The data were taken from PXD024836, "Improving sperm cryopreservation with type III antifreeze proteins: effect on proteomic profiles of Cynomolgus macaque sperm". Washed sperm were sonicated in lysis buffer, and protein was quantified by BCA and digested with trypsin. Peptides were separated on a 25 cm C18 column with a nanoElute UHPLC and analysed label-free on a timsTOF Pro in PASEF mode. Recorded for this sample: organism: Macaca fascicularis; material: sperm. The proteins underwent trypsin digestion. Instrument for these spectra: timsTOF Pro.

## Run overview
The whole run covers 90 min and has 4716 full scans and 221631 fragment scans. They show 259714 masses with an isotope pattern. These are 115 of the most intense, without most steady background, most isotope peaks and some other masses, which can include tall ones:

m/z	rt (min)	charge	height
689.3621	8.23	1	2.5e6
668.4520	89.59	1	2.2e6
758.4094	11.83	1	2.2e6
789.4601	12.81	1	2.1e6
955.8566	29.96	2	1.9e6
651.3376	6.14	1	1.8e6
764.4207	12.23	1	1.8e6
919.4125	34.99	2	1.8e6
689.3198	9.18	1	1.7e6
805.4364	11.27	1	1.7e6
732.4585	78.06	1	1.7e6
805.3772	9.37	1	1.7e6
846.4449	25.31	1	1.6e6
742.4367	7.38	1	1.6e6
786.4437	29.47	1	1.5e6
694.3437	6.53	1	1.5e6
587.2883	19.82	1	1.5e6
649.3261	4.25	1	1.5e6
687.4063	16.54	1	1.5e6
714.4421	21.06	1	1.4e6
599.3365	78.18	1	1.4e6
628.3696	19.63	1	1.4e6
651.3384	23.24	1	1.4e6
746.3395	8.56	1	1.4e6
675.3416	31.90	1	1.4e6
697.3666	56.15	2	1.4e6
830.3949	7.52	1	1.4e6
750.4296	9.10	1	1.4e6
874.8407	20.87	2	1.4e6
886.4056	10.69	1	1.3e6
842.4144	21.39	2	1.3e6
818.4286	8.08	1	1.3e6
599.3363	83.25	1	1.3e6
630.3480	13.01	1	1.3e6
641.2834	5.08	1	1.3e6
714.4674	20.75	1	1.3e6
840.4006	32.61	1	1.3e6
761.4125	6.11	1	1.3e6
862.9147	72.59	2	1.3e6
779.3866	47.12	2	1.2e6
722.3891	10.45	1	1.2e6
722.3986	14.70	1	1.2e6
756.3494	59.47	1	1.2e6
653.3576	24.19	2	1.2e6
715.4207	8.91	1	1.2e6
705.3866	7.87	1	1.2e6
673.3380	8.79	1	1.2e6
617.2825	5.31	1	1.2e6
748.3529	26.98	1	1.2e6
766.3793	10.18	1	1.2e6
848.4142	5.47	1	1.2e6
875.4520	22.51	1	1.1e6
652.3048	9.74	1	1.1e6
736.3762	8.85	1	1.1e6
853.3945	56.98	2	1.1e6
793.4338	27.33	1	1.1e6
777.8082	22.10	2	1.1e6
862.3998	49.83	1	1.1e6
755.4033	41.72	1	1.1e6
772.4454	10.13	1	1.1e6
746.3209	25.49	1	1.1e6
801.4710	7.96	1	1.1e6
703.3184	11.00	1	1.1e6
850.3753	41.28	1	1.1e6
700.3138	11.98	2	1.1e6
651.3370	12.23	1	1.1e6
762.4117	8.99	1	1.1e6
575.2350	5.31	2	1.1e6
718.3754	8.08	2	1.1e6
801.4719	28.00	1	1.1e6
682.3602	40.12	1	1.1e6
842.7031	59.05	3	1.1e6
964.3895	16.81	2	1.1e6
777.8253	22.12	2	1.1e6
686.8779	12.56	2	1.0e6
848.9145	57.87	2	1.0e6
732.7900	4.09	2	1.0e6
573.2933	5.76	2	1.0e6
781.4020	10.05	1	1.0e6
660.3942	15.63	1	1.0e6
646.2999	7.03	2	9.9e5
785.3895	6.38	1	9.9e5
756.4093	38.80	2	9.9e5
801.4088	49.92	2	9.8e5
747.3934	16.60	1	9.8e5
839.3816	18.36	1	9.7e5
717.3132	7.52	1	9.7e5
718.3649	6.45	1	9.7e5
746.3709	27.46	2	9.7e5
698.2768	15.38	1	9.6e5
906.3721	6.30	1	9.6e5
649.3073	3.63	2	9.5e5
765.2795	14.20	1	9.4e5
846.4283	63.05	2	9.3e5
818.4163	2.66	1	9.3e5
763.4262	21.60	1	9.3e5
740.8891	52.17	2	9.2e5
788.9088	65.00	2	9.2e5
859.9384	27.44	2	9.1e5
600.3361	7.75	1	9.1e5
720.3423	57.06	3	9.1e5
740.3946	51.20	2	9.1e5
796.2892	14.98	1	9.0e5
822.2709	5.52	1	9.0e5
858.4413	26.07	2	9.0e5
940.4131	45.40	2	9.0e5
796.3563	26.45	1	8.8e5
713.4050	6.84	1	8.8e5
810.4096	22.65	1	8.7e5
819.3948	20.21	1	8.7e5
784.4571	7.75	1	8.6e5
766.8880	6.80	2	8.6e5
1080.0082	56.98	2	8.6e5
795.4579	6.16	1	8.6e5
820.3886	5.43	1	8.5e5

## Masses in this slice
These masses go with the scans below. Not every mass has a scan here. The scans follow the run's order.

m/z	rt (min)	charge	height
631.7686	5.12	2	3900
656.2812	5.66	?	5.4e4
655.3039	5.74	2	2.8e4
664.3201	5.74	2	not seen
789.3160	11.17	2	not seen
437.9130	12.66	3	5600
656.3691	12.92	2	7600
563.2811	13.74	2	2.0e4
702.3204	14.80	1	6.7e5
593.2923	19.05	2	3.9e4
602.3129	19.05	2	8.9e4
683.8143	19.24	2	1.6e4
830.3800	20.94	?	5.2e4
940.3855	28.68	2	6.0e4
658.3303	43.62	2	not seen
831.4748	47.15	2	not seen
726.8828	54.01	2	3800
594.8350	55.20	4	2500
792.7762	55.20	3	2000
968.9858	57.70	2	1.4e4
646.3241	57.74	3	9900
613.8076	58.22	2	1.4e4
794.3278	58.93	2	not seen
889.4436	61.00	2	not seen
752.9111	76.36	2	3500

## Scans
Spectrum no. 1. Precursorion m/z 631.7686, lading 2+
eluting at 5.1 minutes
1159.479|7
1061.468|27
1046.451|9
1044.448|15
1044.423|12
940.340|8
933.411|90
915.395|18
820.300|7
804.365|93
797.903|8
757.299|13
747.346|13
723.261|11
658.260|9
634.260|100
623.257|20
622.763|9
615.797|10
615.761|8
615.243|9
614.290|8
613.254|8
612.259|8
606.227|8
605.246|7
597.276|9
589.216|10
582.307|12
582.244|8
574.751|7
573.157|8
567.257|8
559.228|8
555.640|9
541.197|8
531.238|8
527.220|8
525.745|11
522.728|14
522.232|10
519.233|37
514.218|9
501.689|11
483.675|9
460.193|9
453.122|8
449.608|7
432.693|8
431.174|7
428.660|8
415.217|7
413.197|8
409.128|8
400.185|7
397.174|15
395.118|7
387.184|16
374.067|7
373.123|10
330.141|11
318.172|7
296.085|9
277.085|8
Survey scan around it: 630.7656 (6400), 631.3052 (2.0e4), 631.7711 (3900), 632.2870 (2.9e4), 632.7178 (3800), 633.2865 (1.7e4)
Potential peptides:
  NSQEGIDNEEK (firm, 99%)
Annotation: 634.260 is y5; 804.365 is y7; 933.411 is y8; 519.233 is y4; 1061.468 is y9; 623.257 is precursor-17^2; 915.395 is y8-18; 387.184 is y3-18; 1044.448 is y9-17; 522.728 is y9-17^2; 747.346 is y6; 330.141 is b3; 522.232 is y9-18^2; 622.763 is precursor-18^2; 531.238 is y9^2; 612.259 is b6-17; 574.751 is y10^2

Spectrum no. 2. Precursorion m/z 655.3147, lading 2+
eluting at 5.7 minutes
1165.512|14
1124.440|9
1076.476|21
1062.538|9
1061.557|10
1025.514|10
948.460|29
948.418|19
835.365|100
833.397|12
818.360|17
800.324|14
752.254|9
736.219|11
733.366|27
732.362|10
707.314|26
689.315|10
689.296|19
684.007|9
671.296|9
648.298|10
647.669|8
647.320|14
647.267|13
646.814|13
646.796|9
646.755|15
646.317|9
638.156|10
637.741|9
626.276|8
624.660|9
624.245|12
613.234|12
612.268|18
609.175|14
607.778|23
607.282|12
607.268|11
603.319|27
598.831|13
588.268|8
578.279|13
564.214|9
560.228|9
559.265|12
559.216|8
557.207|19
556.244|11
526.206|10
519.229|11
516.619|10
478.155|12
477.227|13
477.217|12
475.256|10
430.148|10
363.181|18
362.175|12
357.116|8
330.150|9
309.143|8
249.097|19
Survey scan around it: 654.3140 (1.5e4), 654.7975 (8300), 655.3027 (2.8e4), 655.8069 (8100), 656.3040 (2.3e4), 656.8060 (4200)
Potential peptides:
  [-18.0106]-EHLIQETSENK (fair, 75%)
Annotation: 835.365 is y7; 948.460 is y8; 603.319 is b5; 707.314 is y6; 249.097 is b2; 818.360 is y7-17; 647.320 is precursor-17^2 M+1; 477.227 is y4; 646.814 is precursor-17^2; 578.279 is y5; 362.175 is b3; 833.397 is b7; 475.256 is b4; 732.362 is b6; 689.315 is y6-18; 1061.557 is y9; 646.317 is precursor-18^2

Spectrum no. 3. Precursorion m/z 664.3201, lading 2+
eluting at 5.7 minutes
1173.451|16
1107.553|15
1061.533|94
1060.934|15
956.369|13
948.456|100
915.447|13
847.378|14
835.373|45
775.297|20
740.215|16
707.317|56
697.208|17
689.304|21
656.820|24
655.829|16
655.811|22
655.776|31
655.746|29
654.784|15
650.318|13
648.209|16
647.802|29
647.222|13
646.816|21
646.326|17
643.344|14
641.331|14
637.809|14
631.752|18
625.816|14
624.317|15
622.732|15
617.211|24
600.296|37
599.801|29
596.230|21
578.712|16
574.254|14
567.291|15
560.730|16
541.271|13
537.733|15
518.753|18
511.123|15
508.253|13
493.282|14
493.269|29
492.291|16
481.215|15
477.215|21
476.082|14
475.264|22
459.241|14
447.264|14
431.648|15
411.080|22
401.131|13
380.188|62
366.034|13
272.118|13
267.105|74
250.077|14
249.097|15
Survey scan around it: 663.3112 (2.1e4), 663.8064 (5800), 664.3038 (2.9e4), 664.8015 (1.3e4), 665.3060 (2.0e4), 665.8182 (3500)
Potential peptides:
  EHLIQETSENK (firm, 99%)
Annotation: 948.456 is y8; 1061.533 is y9; 267.105 is b2; 380.188 is b3; 707.317 is y6; 835.373 is y7; 599.801 is y10^2; 475.264 is b4-18; 655.811 is precursor-17^2; 689.304 is y6-18; 492.291 is int. HLIQ; 249.097 is b2-18; 493.282 is b4

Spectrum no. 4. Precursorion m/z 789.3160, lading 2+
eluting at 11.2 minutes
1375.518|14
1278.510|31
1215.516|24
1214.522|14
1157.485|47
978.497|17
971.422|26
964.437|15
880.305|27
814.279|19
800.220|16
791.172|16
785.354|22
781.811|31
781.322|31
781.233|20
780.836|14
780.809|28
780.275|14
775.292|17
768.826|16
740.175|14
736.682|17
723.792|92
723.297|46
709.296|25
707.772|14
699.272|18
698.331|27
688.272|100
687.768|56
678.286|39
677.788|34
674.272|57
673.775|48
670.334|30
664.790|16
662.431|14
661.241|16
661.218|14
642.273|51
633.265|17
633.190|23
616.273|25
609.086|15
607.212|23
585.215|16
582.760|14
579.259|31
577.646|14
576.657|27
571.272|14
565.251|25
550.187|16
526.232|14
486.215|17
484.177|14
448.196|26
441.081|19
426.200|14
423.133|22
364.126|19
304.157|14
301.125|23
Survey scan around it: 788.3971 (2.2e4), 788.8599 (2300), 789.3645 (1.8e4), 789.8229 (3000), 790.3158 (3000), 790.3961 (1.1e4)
Potential peptides:
  YHFLHSADGEGC[+57.0215]AN (firm, 99%)
Annotation: 687.768 is b12^2; 1157.485 is b10; 723.297 is b13^2; 579.259 is b10^2; 780.809 is precursor-17^2; 698.331 is b5; 880.305 is y9; 971.422 is b8; 448.196 is b3; 301.125 is b2; 607.212 is y6; 785.354 is b6; 364.126 is y3; 699.272 is y13-17^2; 486.215 is b8^2; 550.187 is y5; 1214.522 is b11

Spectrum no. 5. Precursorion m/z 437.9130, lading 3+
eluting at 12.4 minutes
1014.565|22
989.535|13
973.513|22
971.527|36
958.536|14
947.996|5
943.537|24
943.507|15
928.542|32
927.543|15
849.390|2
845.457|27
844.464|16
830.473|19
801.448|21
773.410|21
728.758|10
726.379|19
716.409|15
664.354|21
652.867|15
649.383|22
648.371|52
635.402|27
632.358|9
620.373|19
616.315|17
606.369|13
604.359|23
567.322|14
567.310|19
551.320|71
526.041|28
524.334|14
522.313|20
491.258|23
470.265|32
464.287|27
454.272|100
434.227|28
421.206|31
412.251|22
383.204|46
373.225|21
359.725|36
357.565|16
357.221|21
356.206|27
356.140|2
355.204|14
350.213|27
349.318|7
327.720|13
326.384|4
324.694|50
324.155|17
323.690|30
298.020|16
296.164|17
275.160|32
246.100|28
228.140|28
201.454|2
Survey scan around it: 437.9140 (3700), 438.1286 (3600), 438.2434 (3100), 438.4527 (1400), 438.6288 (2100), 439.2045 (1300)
Potential peptides:
  PVTRPPPPPEPK (good, 95%)
Annotation: 454.272 is b4; 551.320 is b5; 648.371 is b6; 324.694 is b6^2; 275.160 is y5-18^2; 470.265 is y4; 421.206 is int. PPPE; 1014.565 is y9; 357.221 is int. VTR; 664.354 is y6; 373.225 is b7^2; 567.310 is y5; 324.155 is int. PPE; 355.204 is y3-18

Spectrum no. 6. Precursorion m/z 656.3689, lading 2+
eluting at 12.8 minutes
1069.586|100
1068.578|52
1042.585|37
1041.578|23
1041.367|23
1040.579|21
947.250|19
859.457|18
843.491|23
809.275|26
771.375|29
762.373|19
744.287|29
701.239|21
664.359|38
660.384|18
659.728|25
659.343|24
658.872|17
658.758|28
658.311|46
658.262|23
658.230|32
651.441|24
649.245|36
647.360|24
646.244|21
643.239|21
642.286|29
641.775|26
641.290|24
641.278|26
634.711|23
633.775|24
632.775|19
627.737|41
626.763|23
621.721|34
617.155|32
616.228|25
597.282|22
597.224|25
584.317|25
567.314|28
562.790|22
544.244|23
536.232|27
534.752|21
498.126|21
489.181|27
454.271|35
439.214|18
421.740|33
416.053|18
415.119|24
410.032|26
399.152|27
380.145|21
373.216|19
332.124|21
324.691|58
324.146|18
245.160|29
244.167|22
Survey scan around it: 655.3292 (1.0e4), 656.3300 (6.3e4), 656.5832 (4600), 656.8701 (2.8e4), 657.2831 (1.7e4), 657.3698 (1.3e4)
Potential peptides:
  PVTRPPPPPEPK (tentative, 45%)
Annotation: 324.691 is b6^2; 1068.578 is b10; 664.359 is y6; 454.271 is b4; 421.740 is b8^2; 567.314 is y5; 647.360 is precursor-18^2; 1041.578 is a10 M+1; 244.167 is y2; 1040.579 is a10; 373.216 is b7^2

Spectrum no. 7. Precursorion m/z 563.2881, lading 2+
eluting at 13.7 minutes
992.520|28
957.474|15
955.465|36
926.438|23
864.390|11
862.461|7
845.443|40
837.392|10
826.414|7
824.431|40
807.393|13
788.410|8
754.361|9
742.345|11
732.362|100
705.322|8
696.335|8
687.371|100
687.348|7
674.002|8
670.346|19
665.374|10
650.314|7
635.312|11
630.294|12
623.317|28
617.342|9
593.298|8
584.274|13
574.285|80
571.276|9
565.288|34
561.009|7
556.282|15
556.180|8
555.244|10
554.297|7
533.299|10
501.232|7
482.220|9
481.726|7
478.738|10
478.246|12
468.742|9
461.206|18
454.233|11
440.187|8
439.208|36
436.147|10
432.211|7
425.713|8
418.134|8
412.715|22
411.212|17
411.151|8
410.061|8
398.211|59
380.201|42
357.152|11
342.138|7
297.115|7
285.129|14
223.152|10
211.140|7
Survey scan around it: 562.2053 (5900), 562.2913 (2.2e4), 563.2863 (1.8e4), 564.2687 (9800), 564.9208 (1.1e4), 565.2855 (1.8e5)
Potential peptides:
  VAMHILNN[+0.9840]GR (fair, 70%)
  VAMHILN[+0.9840]NGR (speculative, 25%)
The peaks do not settle the modification site.
Annotation, taking the likeliest candidate: 687.371 is y6; 574.285 is y5; 824.431 is y7; 439.208 is b4; 955.465 is y8; 412.715 is y7^2; 670.346 is y6-17; 461.206 is y4; 411.212 is a4; 807.393 is y7-17; 478.246 is y8^2; 665.374 is b6

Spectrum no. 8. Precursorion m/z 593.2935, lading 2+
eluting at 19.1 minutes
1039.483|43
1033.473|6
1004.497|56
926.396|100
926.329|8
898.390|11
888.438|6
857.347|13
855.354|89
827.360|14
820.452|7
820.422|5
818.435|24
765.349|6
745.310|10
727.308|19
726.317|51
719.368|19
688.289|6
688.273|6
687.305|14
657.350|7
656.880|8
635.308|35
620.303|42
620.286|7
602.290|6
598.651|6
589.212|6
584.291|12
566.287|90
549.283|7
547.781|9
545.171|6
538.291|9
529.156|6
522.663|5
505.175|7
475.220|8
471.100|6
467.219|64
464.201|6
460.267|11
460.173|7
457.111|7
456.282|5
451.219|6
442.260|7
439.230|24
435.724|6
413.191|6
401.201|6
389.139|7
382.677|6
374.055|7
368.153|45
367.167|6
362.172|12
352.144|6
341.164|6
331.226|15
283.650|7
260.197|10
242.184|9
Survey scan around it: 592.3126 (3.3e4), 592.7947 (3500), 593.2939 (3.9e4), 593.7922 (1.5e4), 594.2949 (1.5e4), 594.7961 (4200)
Potential peptides:
  QAGE[-18.0106]VVC[+57.0215]EALK (speculative, 25%)
  QAGE[-18.0106]VVC[+57.0215]EAIK (speculative, 10%)
The sequence fits with Ile and with Leu.
Annotation, taking the likeliest candidate: 926.396 is b9; 566.287 is b6; 855.354 is b8; 467.219 is b5; 726.317 is b7; 368.153 is b4; 1039.483 is b10; 620.303 is y5; 818.435 is y7; 719.368 is y6; 331.226 is y3; 827.360 is a8; 584.291 is precursor-18^2; 460.267 is y4; 260.197 is y2; 538.291 is a6; 242.184 is y2-18; 442.260 is y4-18; 602.290 is y5-18

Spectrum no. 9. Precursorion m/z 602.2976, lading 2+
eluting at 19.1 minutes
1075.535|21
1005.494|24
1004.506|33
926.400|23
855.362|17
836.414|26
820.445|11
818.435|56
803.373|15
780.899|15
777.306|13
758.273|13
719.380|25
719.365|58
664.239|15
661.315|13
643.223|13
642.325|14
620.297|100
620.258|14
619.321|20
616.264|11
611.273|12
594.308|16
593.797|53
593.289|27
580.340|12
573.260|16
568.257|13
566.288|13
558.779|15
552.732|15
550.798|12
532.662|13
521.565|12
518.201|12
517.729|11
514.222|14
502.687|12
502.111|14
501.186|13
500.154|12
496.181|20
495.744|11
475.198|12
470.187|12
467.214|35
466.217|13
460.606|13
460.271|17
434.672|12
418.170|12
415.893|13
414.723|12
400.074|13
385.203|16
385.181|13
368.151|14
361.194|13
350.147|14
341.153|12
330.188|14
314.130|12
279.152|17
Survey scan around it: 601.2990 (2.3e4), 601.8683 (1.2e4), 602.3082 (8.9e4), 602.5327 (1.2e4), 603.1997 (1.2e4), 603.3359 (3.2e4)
Potential peptides:
  QAGEVVC[+57.0215]EALK (fair, 65%)
  QAGEVVC[+57.0215]EAIK (speculative, 30%)
The sequence fits with Ile and with Leu.
Annotation, taking the likeliest candidate: 620.297 is y5; 818.435 is y7; 593.797 is precursor-17^2; 467.214 is b5-18; 1004.506 is y9; 593.289 is precursor-18^2; 719.380 is y6; 926.400 is b9-18; 1075.535 is y10; 460.271 is y4; 855.362 is b8-18; 385.203 is int. GEVV; 368.151 is b4-18; 566.288 is b6-18

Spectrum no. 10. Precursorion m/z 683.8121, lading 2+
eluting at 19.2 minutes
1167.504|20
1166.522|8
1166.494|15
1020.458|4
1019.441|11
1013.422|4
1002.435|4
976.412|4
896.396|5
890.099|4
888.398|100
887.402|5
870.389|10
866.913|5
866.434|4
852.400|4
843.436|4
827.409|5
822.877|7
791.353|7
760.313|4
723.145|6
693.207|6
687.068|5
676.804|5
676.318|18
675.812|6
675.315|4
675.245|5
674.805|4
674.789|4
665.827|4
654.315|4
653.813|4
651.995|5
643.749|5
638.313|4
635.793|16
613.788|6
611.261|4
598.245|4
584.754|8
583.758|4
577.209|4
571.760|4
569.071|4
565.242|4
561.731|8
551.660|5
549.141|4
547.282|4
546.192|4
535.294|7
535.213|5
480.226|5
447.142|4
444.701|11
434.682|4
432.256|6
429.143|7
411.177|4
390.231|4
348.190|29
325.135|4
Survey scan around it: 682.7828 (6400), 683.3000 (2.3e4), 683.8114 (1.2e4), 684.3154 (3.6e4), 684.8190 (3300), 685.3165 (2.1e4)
Potential peptides:
  TVFMPDEDERK (firm, 99%)
Annotation: 888.398 is y7; 348.190 is b3; 676.318 is y5; 1019.441 is y8; 444.701 is y7^2; 870.389 is y7-18; 1166.522 is y9; 791.353 is y6; 675.812 is precursor-17^2 M+1; 432.256 is y3; 547.282 is y4; 583.758 is y9^2; 1002.435 is y8-17; 675.315 is precursor-17^2; 674.805 is precursor-18^2

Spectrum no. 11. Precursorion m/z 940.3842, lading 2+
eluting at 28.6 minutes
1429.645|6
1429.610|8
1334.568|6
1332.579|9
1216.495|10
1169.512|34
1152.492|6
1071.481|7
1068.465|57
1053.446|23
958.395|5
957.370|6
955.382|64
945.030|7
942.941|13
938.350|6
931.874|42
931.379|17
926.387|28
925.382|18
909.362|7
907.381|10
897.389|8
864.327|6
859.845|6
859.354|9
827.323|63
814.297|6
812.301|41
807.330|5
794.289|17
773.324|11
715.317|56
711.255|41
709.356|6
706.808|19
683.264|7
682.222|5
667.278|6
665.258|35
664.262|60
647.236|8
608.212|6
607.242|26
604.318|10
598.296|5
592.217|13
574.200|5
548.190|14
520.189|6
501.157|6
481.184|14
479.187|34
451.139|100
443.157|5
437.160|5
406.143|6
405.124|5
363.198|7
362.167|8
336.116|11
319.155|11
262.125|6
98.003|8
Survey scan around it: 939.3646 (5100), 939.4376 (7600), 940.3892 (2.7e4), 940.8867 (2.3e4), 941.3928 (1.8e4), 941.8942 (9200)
Potential peptides:
  YGDDPYTLQYGQC[+57.0215]GDK (firm, 99%)
Annotation: 451.139 is b4; 955.382 is y8; 827.323 is y7; 664.262 is y6; 1068.465 is y9; 715.317 is y12^2; 931.874 is precursor-17^2; 812.301 is b7; 711.255 is b6; 1169.512 is y10; 479.187 is y4; 607.242 is y5; 1053.446 is b9; 706.808 is y12-17^2; 925.382 is b8; 794.289 is b7-18; 931.379 is precursor-18^2; 548.190 is b5; 336.116 is b3; 319.155 is y3; 907.381 is b8-18; 1216.495 is b10; 1332.579 is y11; 647.236 is y6-17; 362.167 is int. PYT; 897.389 is a8; 683.264 is a6; 1152.492 is y10-17; 1429.645 is y12; 938.350 is y8-17

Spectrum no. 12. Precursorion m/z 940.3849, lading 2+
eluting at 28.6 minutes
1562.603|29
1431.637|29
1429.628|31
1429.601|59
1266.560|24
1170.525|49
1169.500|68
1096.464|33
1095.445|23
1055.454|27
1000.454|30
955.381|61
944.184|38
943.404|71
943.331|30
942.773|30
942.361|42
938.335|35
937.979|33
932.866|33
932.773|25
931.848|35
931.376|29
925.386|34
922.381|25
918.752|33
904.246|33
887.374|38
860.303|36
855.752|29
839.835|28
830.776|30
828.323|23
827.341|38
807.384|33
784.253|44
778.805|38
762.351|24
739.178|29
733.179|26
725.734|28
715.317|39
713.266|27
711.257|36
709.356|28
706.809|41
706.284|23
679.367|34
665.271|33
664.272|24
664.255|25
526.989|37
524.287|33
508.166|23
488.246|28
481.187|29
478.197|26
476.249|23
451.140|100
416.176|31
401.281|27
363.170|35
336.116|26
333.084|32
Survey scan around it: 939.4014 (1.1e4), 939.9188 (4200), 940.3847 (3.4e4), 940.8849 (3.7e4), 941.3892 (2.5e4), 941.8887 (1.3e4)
Same precursor as scan 11 and at about the same time. Shared peaks include that scan's b3, b4, b6, b8, y6, y8, y12 and y12^2.
Potential peptides:
  YGDDPYTLQYGQC[+57.0215]GDK (good, 90%)
Annotation: 451.140 is b4; 955.381 is y8; 706.809 is y12-17^2; 715.317 is y12^2; 711.257 is b6; 925.386 is b8; 333.084 is int. C[+57.0215]GD; 1429.628 is y12; 931.376 is precursor-18^2; 336.116 is b3; 478.197 is y8^2; 664.272 is y6

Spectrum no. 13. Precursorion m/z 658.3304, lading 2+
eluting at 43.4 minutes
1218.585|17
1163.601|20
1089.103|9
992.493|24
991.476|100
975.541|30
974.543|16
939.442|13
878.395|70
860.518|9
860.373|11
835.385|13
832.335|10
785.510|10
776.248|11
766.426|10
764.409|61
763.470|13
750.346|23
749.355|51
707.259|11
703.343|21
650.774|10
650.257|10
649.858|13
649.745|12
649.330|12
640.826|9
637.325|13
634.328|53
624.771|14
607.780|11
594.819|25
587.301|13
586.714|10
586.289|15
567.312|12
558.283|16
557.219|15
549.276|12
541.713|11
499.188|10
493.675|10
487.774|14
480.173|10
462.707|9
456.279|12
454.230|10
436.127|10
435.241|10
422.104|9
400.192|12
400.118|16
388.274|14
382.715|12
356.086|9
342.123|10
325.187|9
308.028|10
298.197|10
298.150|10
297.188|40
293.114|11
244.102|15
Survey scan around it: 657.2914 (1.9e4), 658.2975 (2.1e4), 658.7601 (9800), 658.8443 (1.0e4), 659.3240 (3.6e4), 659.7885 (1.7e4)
Potential peptides:
  PGGIIEDSC[+57.0215]VLR (good, 90%)
Annotation: 991.476 is y8; 878.395 is y7; 634.328 is y5; 749.355 is y6; 297.188 is a4; 567.312 is b6; 649.330 is precursor-18^2; 860.373 is y7-18; 325.187 is b4

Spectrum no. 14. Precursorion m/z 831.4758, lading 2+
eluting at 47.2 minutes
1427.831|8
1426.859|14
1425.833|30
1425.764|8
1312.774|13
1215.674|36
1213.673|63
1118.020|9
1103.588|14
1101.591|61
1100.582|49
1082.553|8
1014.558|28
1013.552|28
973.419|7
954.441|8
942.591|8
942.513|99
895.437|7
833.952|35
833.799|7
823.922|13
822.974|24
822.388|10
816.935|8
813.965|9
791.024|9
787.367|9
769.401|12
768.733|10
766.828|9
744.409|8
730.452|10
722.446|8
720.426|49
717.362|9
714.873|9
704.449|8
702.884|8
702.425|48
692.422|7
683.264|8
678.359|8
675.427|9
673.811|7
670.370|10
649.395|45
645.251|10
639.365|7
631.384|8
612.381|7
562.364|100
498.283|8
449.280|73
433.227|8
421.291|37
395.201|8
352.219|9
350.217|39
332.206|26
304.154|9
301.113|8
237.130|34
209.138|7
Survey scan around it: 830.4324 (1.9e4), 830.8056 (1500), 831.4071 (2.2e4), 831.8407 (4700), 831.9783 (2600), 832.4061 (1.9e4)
Potential peptides:
  HVIVLSAPDTVLIER (firm, 99%)
Annotation: 562.364 is b5; 942.513 is y8; 449.280 is b4; 1213.673 is y11; 1101.591 is y10 M+1; 720.426 is b7; 1100.582 is y10; 702.425 is b7-18; 649.395 is b6; 350.217 is b3; 421.291 is a4; 237.130 is b2; 1425.833 is y13; 1014.558 is y9 M+1; 1013.552 is y9; 332.206 is b3-18; 822.974 is precursor-17^2; 730.452 is y6; 304.154 is y2; 498.283 is y9-18^2; 631.384 is b6-18; 1082.553 is y10-18; 744.409 is b14^2; 612.381 is y5-17; 639.365 is int. PDTVLI; 209.138 is a2

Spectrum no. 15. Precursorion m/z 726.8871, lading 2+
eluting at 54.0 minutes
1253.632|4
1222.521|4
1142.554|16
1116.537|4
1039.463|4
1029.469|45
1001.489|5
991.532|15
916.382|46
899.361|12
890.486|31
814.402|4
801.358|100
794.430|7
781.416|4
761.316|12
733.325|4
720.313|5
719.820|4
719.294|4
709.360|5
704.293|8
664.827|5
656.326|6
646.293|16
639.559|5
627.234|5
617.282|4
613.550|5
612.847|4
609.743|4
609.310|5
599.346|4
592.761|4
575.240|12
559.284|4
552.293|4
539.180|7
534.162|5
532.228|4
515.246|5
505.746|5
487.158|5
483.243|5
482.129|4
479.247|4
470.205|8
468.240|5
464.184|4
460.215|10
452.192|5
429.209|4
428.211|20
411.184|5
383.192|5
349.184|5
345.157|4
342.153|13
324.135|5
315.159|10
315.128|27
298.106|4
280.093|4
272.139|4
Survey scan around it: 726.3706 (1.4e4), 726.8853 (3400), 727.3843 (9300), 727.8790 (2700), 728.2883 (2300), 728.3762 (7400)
Potential peptides:
  SLNFTPQIEYLK (good, 90%)
Annotation: 890.486 is y7; 991.532 is y8; 552.293 is y4

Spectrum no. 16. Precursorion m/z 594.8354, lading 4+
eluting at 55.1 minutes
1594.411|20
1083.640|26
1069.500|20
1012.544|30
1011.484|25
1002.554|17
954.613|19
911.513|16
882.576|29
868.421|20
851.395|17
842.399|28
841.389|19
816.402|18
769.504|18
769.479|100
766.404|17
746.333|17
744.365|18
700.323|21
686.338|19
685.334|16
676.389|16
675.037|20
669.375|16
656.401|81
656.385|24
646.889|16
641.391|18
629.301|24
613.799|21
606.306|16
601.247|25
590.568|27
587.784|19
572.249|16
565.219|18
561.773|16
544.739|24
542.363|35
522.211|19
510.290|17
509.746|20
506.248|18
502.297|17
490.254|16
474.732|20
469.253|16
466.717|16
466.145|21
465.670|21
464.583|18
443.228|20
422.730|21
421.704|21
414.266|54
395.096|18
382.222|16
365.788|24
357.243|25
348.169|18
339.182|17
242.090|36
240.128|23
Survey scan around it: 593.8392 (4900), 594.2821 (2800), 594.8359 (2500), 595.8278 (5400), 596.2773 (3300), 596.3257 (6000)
Potential peptides:
  AIGISNFNHLQVEAILNKPGLK (tentative, 60%)
Annotation: 656.401 is y6; 414.266 is y4; 542.363 is y5; 882.576 is y8; 590.568 is precursor-17^4; 686.338 is b7-17; 769.504 is y7; 1002.554 is y18-18^2; 646.889 is y12-17^2

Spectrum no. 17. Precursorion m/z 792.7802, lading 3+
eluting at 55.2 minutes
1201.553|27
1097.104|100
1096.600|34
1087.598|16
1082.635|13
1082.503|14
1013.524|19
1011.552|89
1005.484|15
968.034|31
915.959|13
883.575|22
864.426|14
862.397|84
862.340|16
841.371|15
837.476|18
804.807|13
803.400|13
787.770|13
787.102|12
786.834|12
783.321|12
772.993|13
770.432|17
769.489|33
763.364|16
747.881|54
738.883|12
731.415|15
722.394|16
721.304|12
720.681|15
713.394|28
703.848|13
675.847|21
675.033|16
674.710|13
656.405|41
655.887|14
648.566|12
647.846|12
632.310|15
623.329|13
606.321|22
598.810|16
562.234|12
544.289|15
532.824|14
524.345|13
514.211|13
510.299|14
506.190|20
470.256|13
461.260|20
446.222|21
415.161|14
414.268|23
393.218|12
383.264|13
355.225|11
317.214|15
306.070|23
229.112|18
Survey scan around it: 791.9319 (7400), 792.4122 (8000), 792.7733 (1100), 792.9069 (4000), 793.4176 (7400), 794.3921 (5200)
Potential peptides:
  AIGISNFNHLQVEAILNKPGLK (good, 90%)
Annotation: 1011.552 is y18^2; 747.881 is b14^2; 656.405 is y6; 1096.600 is y20^2; 769.489 is y7; 968.034 is y17^2; 414.268 is y4; 837.476 is y15^2; 1087.598 is y20-18^2; 317.214 is y3; 532.824 is y10-18^2; 703.848 is b13-17^2; 470.256 is int. LQVE; 1082.635 is y10; 787.102 is precursor-17^3; 647.846 is b12^2; 738.883 is b14-18^2; 355.225 is b4

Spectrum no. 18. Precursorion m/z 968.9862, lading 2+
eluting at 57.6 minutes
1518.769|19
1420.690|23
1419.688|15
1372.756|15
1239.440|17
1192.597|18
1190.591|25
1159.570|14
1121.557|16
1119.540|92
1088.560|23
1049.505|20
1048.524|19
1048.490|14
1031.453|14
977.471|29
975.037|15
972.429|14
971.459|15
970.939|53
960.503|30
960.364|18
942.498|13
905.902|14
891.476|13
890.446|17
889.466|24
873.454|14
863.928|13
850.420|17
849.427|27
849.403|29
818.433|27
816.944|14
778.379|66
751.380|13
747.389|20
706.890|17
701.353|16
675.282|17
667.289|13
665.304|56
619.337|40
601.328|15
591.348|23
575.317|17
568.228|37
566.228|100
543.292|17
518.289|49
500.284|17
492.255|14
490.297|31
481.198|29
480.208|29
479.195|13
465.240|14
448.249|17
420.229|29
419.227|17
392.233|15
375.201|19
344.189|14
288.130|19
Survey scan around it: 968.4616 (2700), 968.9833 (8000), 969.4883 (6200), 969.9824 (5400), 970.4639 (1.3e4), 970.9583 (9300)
Potential peptides:
  GTFLVTQAAAQALVSSGC[+57.0215]R (firm, 99%)
Annotation: 566.228 is y5; 1119.540 is y11; 778.379 is y7; 665.304 is y6; 518.289 is b5; 619.337 is b6; 490.297 is a5; 960.503 is b10; 977.471 is y9; 818.433 is b8; 849.427 is y8; 1190.591 is y12; 889.466 is b9; 1420.690 is y14 M+1; 1088.560 is b11; 747.389 is b7; 1518.769 is y15; 288.130 is b3-18; 1048.524 is y10; 500.284 is b5-18; 419.227 is b4; 701.353 is y14-18^2; 601.328 is b6-18; 1419.688 is y14; 479.195 is y4; 942.498 is b10-18; 751.380 is y15-17^2

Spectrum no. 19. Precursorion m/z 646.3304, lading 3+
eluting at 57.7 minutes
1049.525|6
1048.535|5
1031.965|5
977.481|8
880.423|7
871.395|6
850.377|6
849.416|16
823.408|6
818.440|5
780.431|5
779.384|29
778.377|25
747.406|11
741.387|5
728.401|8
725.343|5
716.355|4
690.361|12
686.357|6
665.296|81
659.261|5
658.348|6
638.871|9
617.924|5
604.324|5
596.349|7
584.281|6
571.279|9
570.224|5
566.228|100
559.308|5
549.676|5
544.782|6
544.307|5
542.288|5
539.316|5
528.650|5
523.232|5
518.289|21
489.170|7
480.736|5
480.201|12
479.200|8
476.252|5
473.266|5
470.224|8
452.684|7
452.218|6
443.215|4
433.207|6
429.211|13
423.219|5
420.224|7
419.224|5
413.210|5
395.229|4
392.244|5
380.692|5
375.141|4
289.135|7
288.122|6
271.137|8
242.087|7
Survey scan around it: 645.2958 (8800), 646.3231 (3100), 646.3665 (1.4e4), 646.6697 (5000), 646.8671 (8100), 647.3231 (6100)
Same neutral mass as scan 18, in a different charge state and at about the same time. Shared peaks include scan 18's b8, y4, y5, y6, y7, y8, y9 and y10.
Potential peptides:
  GTFLVTQAAAQALVSSGC[+57.0215]R (firm, 99%)
Annotation: 566.228 is y5; 665.296 is y6; 778.377 is y7; 518.289 is b5; 849.416 is y8; 747.406 is b7; 479.200 is y4; 977.481 is y9; 271.137 is int. QAA; 380.692 is y7-18^2; 1048.535 is y10; 818.440 is b8; 480.736 is y9-17^2; 419.224 is b4; 375.141 is y3-17

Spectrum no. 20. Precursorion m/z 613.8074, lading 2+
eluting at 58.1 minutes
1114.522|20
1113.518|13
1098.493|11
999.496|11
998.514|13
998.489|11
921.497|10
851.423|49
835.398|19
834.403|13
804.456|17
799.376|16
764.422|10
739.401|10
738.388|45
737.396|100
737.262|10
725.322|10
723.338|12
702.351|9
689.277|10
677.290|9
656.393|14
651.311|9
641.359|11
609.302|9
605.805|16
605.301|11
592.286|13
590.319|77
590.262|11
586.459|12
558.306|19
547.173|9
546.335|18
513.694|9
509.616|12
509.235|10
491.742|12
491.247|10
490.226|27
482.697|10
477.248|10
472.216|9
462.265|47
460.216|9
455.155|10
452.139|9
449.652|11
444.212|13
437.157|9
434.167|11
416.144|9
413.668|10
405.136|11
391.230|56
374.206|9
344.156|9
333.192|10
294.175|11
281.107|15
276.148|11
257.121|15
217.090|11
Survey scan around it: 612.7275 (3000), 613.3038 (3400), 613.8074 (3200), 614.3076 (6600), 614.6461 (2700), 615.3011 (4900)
Potential peptides:
  LDFNFGAAPFK (firm, 99%)
Annotation: 737.396 is y7; 590.319 is y6; 391.230 is y3; 851.423 is y8; 462.265 is y4; 490.226 is b4; 605.805 is precursor-17^2 M+1; 998.514 is y9; 834.403 is y8-17; 1113.518 is y10; 294.175 is y2; 605.301 is precursor-17^2; 491.247 is y9-17^2; 374.206 is y3-17; 472.216 is b4-18; 677.290 is b6-17

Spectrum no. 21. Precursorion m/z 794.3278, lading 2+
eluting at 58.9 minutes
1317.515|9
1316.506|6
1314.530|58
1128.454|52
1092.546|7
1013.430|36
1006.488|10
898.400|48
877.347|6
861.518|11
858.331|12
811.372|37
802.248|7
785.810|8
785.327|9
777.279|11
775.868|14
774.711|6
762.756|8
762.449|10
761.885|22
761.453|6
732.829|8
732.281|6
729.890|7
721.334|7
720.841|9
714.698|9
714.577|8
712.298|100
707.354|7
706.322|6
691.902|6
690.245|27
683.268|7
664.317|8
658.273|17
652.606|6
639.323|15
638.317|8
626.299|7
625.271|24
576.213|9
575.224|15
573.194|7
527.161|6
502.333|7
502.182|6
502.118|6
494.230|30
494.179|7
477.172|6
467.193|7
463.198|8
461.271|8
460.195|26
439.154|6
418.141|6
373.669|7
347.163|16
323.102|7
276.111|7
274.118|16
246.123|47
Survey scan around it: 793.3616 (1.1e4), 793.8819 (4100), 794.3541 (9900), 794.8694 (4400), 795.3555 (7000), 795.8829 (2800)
Potential peptides:
  C[+57.0215]LWDDSVSMFGDR (firm, 99%)
Annotation: 712.298 is y6; 1314.530 is y11; 1128.454 is y10; 898.400 is y8; 246.123 is a2; 811.372 is y7; 1013.430 is y9; 494.230 is y4; 690.245 is b5; 460.195 is b3; 625.271 is y5; 274.118 is b2; 347.163 is y3; 575.224 is b4; 858.331 is b7-18; 777.279 is b6; 785.327 is precursor-18^2; 785.810 is precursor-17^2

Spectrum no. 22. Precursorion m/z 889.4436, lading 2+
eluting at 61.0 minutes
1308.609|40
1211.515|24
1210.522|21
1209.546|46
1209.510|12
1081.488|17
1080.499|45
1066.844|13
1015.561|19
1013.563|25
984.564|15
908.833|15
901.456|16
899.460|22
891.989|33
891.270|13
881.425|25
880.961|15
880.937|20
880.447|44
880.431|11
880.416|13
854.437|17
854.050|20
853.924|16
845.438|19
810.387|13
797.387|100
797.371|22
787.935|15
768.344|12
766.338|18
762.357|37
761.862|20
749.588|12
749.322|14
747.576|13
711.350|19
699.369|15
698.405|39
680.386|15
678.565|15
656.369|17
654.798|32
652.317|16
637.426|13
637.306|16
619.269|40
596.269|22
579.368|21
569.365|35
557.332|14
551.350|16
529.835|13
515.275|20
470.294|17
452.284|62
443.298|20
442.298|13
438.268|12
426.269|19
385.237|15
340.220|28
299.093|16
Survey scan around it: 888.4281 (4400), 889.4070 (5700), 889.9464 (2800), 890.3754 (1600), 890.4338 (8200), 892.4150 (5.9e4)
Potential peptides:
  ALATLVESNIFHC[+57.0215]FR (firm, 99%)
Annotation: 797.387 is y13^2; 452.284 is b5-18; 1209.546 is y9; 1080.499 is y8; 880.447 is precursor-18^2; 1308.609 is y10; 619.269 is y4; 698.405 is b7; 762.357 is y12^2 M+1; 569.365 is b6; 654.798 is y10^2; 596.269 is y9-18^2; 761.862 is y12^2; 880.937 is precursor-17^2; 711.350 is y11^2; 845.438 is y14-17^2; 766.338 is y5; 470.294 is b5; 551.350 is b6-18; 853.924 is y14^2; 680.386 is b7-18; 749.322 is y5-17; 442.298 is a5

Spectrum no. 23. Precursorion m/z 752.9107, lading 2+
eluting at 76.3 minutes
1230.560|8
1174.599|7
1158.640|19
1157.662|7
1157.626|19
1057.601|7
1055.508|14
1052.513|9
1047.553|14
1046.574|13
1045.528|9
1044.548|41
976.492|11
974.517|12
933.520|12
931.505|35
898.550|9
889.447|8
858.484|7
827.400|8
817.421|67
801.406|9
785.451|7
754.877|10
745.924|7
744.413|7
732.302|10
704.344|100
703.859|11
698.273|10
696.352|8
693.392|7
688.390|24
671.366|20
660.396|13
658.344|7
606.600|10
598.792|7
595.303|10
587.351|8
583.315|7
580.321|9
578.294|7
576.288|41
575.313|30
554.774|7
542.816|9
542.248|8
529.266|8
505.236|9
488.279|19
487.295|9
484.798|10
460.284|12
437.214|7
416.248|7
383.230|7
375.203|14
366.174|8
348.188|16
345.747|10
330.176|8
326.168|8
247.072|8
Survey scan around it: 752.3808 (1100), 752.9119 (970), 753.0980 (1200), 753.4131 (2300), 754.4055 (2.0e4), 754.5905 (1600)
Potential peptides:
  SIFINLLQQIC[+57.0215]R (firm, 99%)
Annotation: 704.344 is y5; 817.421 is y6; 576.288 is y4; 1044.548 is y8; 575.313 is b5; 688.390 is b6; 671.366 is b6-17; 488.279 is int. IFIN; 1157.626 is y9; 348.188 is b3; 330.176 is b3-18; 744.413 is precursor-17^2; 1057.601 is b9

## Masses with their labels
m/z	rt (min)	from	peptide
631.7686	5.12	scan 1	NSQEGIDNEEK
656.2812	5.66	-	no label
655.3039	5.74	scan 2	[-18.0106]-EHLIQETSENK (uncertain)
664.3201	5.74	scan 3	EHLIQETSENK
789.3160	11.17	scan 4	YHFLHSADGEGC[+57.0215]AN
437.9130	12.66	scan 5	PVTRPPPPPEPK
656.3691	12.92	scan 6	PVTRPPPPPEPK (only a guess)
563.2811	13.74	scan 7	VAMHILNN[+0.9840]GR (site uncertain)
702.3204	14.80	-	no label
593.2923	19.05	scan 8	QAGE[-18.0106]VVC[+57.0215]EALK (only a guess)
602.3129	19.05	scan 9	QAGEVVC[+57.0215]EALK (I or L uncertain)
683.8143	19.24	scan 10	TVFMPDEDERK
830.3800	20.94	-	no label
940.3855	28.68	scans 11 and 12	YGDDPYTLQYGQC[+57.0215]GDK
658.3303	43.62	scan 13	PGGIIEDSC[+57.0215]VLR
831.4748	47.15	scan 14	HVIVLSAPDTVLIER
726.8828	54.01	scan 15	SLNFTPQIEYLK
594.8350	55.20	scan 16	AIGISNFNHLQVEAILNKPGLK (uncertain)
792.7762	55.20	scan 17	AIGISNFNHLQVEAILNKPGLK
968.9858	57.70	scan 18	GTFLVTQAAAQALVSSGC[+57.0215]R
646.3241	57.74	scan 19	GTFLVTQAAAQALVSSGC[+57.0215]R
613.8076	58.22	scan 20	LDFNFGAAPFK
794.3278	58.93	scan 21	C[+57.0215]LWDDSVSMFGDR
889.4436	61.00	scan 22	ALATLVESNIFHC[+57.0215]FR
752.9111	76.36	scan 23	SIFINLLQQIC[+57.0215]R